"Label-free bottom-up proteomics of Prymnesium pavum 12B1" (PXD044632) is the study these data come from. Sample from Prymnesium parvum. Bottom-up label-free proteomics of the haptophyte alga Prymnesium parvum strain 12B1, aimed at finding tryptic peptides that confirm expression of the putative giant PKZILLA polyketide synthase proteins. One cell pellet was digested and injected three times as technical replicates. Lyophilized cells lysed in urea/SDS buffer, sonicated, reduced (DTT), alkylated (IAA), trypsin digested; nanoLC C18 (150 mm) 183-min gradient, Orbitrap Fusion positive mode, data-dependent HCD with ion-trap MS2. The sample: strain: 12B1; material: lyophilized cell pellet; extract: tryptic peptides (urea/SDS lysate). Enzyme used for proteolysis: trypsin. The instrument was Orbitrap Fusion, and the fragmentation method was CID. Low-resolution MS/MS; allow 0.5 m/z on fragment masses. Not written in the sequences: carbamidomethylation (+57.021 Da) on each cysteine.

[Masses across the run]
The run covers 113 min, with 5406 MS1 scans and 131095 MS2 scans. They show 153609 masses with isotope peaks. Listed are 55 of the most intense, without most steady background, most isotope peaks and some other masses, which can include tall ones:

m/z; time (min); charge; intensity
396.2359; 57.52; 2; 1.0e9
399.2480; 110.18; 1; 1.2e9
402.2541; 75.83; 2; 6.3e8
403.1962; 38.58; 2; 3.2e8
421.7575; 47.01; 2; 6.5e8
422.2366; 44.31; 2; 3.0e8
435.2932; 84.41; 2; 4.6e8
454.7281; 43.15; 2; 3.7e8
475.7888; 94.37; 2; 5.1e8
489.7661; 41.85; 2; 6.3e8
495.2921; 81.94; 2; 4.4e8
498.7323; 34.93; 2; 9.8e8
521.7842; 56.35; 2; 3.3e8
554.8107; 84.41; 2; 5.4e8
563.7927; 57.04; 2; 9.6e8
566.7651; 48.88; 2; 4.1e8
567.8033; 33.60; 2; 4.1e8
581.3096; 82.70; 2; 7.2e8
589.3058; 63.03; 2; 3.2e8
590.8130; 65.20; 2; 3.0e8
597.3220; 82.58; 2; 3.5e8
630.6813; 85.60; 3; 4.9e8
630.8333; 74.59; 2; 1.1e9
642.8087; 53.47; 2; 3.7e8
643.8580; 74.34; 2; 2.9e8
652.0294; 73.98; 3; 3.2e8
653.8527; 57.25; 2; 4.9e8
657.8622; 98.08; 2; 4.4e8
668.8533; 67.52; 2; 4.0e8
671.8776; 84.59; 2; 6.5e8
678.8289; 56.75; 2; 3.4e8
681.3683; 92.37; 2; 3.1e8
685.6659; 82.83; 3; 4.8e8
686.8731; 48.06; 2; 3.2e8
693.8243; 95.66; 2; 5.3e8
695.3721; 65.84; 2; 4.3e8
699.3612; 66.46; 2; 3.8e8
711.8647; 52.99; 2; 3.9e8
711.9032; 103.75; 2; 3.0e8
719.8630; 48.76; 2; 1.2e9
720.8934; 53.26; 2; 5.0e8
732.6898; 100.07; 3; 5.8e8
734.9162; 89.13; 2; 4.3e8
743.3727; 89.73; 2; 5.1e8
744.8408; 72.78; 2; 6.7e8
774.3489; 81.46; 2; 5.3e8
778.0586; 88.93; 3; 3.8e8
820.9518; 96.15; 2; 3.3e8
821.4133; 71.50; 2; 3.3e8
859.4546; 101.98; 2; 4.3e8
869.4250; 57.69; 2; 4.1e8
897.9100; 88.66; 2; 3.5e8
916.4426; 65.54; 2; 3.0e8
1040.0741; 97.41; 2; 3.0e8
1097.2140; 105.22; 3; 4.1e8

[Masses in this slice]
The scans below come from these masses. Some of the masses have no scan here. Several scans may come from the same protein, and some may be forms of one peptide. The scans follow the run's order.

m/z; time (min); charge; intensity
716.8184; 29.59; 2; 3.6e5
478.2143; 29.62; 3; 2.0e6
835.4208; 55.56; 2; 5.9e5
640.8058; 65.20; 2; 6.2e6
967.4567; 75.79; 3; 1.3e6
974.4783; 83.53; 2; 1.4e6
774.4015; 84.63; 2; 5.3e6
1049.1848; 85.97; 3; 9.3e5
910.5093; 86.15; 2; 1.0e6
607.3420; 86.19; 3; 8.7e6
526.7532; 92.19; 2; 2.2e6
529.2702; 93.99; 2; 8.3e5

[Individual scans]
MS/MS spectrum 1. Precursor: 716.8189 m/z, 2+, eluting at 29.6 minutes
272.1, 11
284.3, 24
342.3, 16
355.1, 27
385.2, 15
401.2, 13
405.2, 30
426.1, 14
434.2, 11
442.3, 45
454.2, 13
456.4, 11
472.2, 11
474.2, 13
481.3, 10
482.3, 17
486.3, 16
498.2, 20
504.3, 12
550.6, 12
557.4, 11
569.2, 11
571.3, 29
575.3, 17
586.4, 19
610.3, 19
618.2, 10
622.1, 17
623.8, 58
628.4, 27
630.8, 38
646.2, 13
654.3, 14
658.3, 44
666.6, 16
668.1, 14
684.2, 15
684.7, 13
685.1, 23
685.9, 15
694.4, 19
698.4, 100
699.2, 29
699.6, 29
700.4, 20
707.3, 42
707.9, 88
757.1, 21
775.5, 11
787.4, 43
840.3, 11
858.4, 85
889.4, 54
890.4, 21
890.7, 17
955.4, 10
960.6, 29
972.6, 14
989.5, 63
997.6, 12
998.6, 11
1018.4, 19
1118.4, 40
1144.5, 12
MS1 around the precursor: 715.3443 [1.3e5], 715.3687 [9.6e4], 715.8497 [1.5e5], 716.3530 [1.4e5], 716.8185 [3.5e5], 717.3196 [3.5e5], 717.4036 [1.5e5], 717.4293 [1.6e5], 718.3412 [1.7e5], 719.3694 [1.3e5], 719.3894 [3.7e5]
Matches:
1. ATAAEMAESEGTHK | firm, 99%
From: cysteine--tRNA ligase (AB1Y20_019491, A0AB34JUA8)
Marked peaks:
284.3,y2
385.2,y3
442.3,y4
571.3,y5
575.3,b6
630.8,y12++
658.3,y6
707.9,precursor-H2O++
787.4,y7
858.4,y8
989.5,y9
1118.4,y10

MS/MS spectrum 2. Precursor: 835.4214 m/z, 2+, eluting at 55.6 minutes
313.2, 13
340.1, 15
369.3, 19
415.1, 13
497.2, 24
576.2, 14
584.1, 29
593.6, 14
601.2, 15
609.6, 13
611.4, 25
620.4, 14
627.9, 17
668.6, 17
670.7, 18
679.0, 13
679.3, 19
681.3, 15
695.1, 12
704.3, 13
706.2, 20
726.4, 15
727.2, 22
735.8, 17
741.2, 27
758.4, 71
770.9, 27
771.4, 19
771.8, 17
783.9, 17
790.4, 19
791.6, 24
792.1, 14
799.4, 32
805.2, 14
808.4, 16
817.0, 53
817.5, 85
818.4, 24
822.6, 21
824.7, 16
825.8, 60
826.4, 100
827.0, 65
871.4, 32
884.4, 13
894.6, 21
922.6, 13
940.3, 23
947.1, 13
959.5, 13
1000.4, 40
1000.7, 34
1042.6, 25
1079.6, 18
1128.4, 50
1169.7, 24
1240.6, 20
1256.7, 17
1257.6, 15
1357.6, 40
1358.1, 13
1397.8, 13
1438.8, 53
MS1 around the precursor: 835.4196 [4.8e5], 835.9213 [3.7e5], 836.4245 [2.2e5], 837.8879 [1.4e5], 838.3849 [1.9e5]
Matches:
1. GAAITQQEIFNQHGR | firm, 99%
From: cysteine--tRNA ligase (AB1Y20_019491, A0AB34JUA8)
Marked peaks:
313.2,b4
369.3,y3
497.2,y4
611.4,y5
679.3,y11++
758.4,y6
771.4,y13++ or a8
799.4,b8
826.4,precursor-H2O++
871.4,y7
1000.4,y8
1042.6,b10-NH3
1128.4,y9
1256.7,y10
1257.6,y10 13C
1357.6,y11
1438.8,b13

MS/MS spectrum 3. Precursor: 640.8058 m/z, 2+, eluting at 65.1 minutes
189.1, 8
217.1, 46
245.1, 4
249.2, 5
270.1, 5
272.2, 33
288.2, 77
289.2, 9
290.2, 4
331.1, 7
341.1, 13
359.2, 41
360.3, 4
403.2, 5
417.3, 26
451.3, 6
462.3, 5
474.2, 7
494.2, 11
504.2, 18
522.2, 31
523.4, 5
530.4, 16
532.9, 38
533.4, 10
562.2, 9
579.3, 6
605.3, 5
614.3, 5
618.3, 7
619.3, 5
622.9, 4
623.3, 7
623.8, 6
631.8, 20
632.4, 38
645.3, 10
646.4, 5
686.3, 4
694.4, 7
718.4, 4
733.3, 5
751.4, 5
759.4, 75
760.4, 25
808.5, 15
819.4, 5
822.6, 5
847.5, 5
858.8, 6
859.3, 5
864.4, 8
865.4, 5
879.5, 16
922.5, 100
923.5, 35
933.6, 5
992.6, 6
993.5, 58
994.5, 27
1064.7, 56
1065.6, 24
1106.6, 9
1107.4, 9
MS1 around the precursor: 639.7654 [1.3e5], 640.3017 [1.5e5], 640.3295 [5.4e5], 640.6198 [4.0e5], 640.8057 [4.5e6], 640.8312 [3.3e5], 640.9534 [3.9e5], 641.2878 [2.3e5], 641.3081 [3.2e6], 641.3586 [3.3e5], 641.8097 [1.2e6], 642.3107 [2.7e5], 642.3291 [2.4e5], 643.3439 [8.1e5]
Matches:
1. SEAAYNDLELR | firm, 99%
From: FMN hydroxy acid dehydrogenase domain-containing protein (AB1Y20_012453, A0AB34ILC0)
Marked peaks:
189.1,a2
217.1,b2
288.2,b3 or y2
331.1,a4
341.1,b4-H2O
359.2,b4
360.3,b4 13C
417.3,y3
504.2,b5-H2O
522.2,b5
523.4,b5 13C
530.4,y4
532.9,y9++
618.3,b6-H2O
631.8,precursor-H2O++
645.3,y5
646.4,y5 13C
733.3,b7-H2O
751.4,b7
759.4,y6
760.4,y6 13C
847.5,b8-NH3
864.4,b8
865.4,b8 13C
922.5,y7
923.5,y7 13C
993.5,y8
994.5,y8 13C
1064.7,y9
1065.6,y9 13C
1106.6,b10

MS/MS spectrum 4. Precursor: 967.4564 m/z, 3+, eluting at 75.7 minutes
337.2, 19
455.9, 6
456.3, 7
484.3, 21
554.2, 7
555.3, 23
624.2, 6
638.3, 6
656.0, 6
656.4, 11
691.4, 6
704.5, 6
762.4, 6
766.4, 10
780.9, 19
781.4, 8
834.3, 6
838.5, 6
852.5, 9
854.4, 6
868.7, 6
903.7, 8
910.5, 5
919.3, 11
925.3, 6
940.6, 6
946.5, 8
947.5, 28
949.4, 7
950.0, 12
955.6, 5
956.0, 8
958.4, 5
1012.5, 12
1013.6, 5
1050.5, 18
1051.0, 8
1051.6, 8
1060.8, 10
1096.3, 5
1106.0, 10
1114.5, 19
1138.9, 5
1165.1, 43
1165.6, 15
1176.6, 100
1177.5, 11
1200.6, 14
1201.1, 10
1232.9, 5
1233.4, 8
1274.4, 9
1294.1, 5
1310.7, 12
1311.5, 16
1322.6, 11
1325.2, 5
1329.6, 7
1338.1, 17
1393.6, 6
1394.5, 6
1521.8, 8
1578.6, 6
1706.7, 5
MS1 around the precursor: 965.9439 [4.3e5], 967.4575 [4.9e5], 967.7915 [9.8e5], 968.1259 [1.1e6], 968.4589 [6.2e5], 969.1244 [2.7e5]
Matches:
1. QPQFATQYGGFDAQGKPTTDASGEALSK | firm, 99%
From: cysteine--tRNA ligase (AB1Y20_019491, A0AB34JUA8)
Marked peaks:
337.2,b3-NH3 or b6++
484.3,b4-NH3
554.2,b5-H2O
555.3,b5-NH3
656.4,b6-NH3
691.4,y7
762.4,y8
780.9,y16++
838.5,y17++
940.6,y19++
946.5,b8-H2O
947.5,b8-NH3
1012.5,b19++
1050.5,y21++ or a10
1114.5,y22++
1165.1,y23++
1176.6,y12
1200.6,y24++
1233.4,b24-H2O++ or b24-NH3++
1274.4,y25++
1322.6,b12-H2O
1325.2,b26-H2O++
1338.1,y26++
1393.6,b13-H2O
1394.5,b13-NH3
1521.8,b14-H2O
1578.6,b15-H2O

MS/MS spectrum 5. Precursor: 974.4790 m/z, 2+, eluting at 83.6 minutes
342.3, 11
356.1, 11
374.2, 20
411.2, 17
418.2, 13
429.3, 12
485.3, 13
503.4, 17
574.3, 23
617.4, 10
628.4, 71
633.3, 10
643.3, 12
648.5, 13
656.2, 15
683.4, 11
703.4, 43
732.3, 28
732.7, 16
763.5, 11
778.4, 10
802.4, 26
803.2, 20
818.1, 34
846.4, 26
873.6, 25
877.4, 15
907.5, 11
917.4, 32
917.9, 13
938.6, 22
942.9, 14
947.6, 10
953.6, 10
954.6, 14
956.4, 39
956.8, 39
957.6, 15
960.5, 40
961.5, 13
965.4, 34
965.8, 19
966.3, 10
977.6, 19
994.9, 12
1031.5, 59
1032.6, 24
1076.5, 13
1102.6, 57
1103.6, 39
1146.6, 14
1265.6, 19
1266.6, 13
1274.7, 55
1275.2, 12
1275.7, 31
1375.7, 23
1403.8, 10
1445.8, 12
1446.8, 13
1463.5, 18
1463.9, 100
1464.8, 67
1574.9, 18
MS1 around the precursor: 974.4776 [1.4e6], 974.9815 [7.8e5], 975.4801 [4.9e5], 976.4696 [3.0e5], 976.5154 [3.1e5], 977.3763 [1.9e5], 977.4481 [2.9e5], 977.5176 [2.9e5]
Matches:
1. LLEEPTYAASAVEAEGAAR | firm, 99%
From: Uncharacterized protein (AB1Y20_009792, A0AB34K6Y2)
Marked peaks:
374.2,y4
485.3,b4
503.4,y5
574.3,y6
633.3,y13++
683.4,b6
703.4,y7
732.3,y15++
802.4,y8
846.4,b7
873.6,y9
917.4,b8
917.9,y18++
960.5,y10
961.5,y10 13C
965.4,precursor-H2O++
1031.5,y11
1032.6,y11 13C
1102.6,y12
1103.6,y12 13C
1146.6,b11
1265.6,y13
1266.6,y13 13C
1445.8,b14
1446.8,y15-NH3
1463.9,y15
1464.8,y15 13C
1574.9,b15

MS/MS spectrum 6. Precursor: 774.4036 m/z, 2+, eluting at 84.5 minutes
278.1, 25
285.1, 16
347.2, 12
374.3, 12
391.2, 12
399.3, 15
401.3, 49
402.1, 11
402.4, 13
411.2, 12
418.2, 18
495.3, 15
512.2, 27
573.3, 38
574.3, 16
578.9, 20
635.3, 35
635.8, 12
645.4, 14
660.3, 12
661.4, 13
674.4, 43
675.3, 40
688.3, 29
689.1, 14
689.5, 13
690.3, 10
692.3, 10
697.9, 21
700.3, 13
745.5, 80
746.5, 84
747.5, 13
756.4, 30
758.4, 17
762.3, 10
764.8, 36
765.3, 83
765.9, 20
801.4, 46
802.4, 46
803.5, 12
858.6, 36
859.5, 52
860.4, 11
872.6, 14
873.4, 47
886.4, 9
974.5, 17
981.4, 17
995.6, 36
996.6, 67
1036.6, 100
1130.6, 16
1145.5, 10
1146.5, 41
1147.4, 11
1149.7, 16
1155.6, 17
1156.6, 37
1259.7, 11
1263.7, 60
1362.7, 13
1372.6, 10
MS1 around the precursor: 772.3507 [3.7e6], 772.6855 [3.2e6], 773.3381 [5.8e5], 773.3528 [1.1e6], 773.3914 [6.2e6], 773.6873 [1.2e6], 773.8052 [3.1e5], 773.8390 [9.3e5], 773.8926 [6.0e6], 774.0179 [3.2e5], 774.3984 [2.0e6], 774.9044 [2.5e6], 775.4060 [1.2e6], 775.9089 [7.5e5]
Matches:
1. NAVNIYDLQVAAEK | firm, 99%
From: FMN hydroxy acid dehydrogenase domain-containing protein (AB1Y20_012453, A0AB34ILC0)
Marked peaks:
285.1,b3
347.2,y3
399.3,b4
418.2,y4
495.3,b5-NH3
512.2,b5
645.4,y6
758.4,y7
765.3,precursor-H2O++
873.4,y8
886.4,b8-NH3
1036.6,y9
1130.6,b10
1149.7,y10
1263.7,y11
1362.7,y12

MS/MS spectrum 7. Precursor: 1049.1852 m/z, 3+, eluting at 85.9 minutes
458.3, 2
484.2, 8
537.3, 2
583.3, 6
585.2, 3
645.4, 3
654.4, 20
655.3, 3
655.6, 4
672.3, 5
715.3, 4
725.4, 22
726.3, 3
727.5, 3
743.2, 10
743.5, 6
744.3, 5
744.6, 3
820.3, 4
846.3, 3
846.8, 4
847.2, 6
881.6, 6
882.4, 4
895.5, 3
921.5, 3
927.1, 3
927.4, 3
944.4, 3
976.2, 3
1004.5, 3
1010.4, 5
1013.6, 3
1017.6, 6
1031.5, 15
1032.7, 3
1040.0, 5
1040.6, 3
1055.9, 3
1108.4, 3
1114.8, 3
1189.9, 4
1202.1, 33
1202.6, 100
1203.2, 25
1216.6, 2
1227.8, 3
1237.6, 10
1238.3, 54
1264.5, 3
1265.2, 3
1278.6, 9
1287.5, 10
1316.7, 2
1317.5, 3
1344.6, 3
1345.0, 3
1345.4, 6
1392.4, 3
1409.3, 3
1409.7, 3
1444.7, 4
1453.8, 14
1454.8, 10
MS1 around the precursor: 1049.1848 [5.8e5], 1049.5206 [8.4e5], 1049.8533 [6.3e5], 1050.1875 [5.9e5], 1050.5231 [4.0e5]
Matches:
1. ASVAEDVAPPVGAELRPAVEPEEGEGEALEK | good, 90%
From: Uncharacterized protein (AB1Y20_009792, A0AB34K6Y2)
Marked peaks:
458.3,b5
654.4,b7-H2O
655.3,b7-H2O 13C
672.3,b7
725.4,b8-H2O
726.3,b8-H2O 13C
743.2,b8
927.1,y17++
1202.6,y23++
1237.6,y24++
1287.5,y25++
1316.7,y12
1344.6,y26++
1409.3,y27++
1444.7,y28++

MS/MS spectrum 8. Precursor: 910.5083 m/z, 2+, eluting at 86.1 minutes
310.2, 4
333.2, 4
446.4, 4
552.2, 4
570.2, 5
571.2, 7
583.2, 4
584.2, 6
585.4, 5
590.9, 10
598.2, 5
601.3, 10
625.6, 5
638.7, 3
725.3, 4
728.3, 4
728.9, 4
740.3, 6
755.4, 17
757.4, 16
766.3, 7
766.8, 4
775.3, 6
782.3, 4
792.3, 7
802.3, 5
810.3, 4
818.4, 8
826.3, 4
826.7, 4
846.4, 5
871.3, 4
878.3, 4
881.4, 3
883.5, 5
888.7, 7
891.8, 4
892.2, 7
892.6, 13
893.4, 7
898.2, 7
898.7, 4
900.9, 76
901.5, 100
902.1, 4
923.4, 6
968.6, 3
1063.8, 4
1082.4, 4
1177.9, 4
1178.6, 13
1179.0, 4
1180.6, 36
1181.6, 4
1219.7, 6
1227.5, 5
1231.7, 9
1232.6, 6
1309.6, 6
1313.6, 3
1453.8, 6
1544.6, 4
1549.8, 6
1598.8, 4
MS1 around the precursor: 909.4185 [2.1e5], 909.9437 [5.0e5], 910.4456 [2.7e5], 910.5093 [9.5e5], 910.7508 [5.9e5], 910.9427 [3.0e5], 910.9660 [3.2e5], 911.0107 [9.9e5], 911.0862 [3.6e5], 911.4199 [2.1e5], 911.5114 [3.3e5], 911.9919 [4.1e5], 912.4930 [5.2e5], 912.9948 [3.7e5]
Matches:
1. LAPIVMPILDRPSQNR | good, 90%
From: FMN hydroxy acid dehydrogenase domain-containing protein (AB1Y20_012453, A0AB34ILC0)
Marked peaks:
583.2,y5-H2O
584.2,y5-NH3
601.3,y5
625.6,b6
740.3,y6-NH3
757.4,y6
818.4,y14++
901.5,precursor-H2O++
968.6,y8-NH3
1063.8,b10
1178.6,y10-NH3
1219.7,b11
1309.6,y11-NH3

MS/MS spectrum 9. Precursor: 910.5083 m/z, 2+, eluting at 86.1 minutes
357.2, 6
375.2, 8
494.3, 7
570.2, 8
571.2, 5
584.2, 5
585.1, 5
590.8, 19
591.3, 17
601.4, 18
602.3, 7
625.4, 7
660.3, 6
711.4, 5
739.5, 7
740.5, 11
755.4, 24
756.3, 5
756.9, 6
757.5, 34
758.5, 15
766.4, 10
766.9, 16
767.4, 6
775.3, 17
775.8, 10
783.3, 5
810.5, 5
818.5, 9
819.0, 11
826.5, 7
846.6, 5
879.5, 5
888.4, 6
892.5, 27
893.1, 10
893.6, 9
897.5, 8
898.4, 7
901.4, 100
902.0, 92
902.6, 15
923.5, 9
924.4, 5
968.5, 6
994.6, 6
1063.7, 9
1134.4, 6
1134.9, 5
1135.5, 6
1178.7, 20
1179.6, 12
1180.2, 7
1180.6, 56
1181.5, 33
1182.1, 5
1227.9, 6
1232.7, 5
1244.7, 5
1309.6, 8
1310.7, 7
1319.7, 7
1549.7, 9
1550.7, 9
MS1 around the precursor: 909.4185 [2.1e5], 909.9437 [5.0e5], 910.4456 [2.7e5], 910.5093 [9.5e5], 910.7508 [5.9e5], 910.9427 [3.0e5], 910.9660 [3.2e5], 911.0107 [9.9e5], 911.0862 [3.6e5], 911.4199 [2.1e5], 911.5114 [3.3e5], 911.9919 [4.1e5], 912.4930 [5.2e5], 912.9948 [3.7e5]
The same precursor as scan 8 and at about the same time. Recurring here: scan 8's b6, b10, y5, y6 and y14++.
Matches:
1. LAPIVMPILDRPSQNR | good, 90%
From: FMN hydroxy acid dehydrogenase domain-containing protein (AB1Y20_012453, A0AB34ILC0)
Marked peaks:
494.3,b5
584.2,y5-NH3
601.4,y5
602.3,y5 13C
625.4,b6
739.5,y6-H2O
740.5,y6-NH3
757.5,y6
758.5,y6 13C
766.4,b14++
818.5,y14++
901.4,precursor-H2O++
968.5,y8-NH3
1063.7,b10
1178.7,y10-NH3
1179.6,y10-NH3 13C
1309.6,y11-NH3
1310.7,y11-NH3 13C

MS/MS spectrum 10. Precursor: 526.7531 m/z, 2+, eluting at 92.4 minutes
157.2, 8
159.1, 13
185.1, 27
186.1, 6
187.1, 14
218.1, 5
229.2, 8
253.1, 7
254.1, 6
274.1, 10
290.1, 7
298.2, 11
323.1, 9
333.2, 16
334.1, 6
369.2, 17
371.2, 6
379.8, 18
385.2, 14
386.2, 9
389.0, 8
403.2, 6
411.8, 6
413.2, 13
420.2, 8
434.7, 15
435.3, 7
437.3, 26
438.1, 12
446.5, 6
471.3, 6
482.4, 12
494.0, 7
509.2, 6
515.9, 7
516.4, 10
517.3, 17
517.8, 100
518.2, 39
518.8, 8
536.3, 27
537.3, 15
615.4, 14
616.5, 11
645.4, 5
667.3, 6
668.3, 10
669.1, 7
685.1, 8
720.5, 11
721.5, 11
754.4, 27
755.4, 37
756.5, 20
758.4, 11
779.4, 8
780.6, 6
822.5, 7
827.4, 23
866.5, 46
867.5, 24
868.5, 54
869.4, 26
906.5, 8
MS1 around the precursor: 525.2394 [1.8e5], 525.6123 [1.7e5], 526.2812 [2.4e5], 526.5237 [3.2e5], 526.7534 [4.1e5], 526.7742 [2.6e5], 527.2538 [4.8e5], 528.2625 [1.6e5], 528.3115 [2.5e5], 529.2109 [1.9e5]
Matches:
1. DASDFALWK | firm, 99%
From: cysteine--tRNA ligase (AB1Y20_019491, A0AB34JUA8)
Marked peaks:
187.1,b2
274.1,b3
333.2,y2
371.2,b4-H2O
517.3,y4
517.8,precursor-H2O++
536.3,b5
720.5,b7
779.4,y6
866.5,y7
867.5,y7 13C
906.5,b8

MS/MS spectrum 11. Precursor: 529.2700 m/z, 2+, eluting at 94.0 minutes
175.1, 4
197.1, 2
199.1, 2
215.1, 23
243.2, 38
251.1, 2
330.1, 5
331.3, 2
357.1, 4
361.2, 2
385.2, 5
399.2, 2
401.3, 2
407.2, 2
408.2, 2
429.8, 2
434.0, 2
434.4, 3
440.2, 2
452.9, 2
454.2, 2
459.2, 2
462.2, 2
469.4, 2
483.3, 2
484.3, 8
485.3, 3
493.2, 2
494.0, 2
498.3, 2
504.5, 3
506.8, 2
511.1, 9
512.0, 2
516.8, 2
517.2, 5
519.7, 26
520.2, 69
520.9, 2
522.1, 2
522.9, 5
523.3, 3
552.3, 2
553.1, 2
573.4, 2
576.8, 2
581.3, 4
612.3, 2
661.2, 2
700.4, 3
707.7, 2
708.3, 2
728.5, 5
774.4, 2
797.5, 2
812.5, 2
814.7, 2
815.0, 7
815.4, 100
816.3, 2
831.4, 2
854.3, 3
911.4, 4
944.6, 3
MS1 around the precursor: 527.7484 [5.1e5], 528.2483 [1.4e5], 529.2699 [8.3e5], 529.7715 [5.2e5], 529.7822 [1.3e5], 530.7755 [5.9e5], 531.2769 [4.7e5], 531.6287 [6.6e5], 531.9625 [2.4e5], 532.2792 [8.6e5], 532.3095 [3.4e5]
Matches:
1. LESFFGMVK | firm, 99%
From: cysteine--tRNA ligase (AB1Y20_019491, A0AB34JUA8)
Marked peaks:
215.1,a2
243.2,b2
330.1,b3
434.4,y4
459.2,b4-H2O
520.2,precursor-H2O++
581.3,y5
728.5,y6
797.5,y7-H2O
812.5,b7
815.4,y7
816.3,y7 13C
911.4,b8
944.6,y8

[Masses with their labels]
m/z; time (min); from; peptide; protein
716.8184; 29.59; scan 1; ATAAEMAESEGTHK; cysteine--tRNA ligase (A0AB34JUA8)
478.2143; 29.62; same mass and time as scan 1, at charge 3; ATAAEMAESEGTHK; cysteine--tRNA ligase (A0AB34JUA8)
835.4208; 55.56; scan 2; GAAITQQEIFNQHGR; cysteine--tRNA ligase (A0AB34JUA8)
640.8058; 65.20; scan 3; SEAAYNDLELR; FMN hydroxy acid dehydrogenase domain-containing protein (A0AB34ILC0)
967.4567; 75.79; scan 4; QPQFATQYGGFDAQGKPTTDASGEALSK; cysteine--tRNA ligase (A0AB34JUA8)
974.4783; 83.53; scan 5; LLEEPTYAASAVEAEGAAR; Uncharacterized protein (A0AB34K6Y2)
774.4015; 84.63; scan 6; NAVNIYDLQVAAEK; FMN hydroxy acid dehydrogenase domain-containing protein (A0AB34ILC0)
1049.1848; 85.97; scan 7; ASVAEDVAPPVGAELRPAVEPEEGEGEALEK; Uncharacterized protein (A0AB34K6Y2)
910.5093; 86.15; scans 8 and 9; LAPIVMPILDRPSQNR; FMN hydroxy acid dehydrogenase domain-containing protein (A0AB34ILC0)
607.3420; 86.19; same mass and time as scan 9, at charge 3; LAPIVMPILDRPSQNR; FMN hydroxy acid dehydrogenase domain-containing protein (A0AB34ILC0)
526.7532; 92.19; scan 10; DASDFALWK; cysteine--tRNA ligase (A0AB34JUA8)
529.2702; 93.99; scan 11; LESFFGMVK; cysteine--tRNA ligase (A0AB34JUA8)

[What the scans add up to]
- Scans 1, 2, 4, 10 and 11: 5 peptides of cysteine--tRNA ligase (AB1Y20_019491, A0AB34JUA8). These scans cover residues 234-248, 323-336, 344-352, 487-495 and 717-744 of its 823 residues.
- Scans 3, 6, 8 and 9: 3 peptides of FMN hydroxy acid dehydrogenase domain-containing protein (AB1Y20_012453, A0AB34ILC0). These scans cover residues 113-128, 131-144 and 167-177 of its 538 residues.
- Scans 5 and 7: 2 peptides of Uncharacterized protein (AB1Y20_009792, A0AB34K6Y2). These scans cover residues 357-375 and 443-473 of its 548 residues.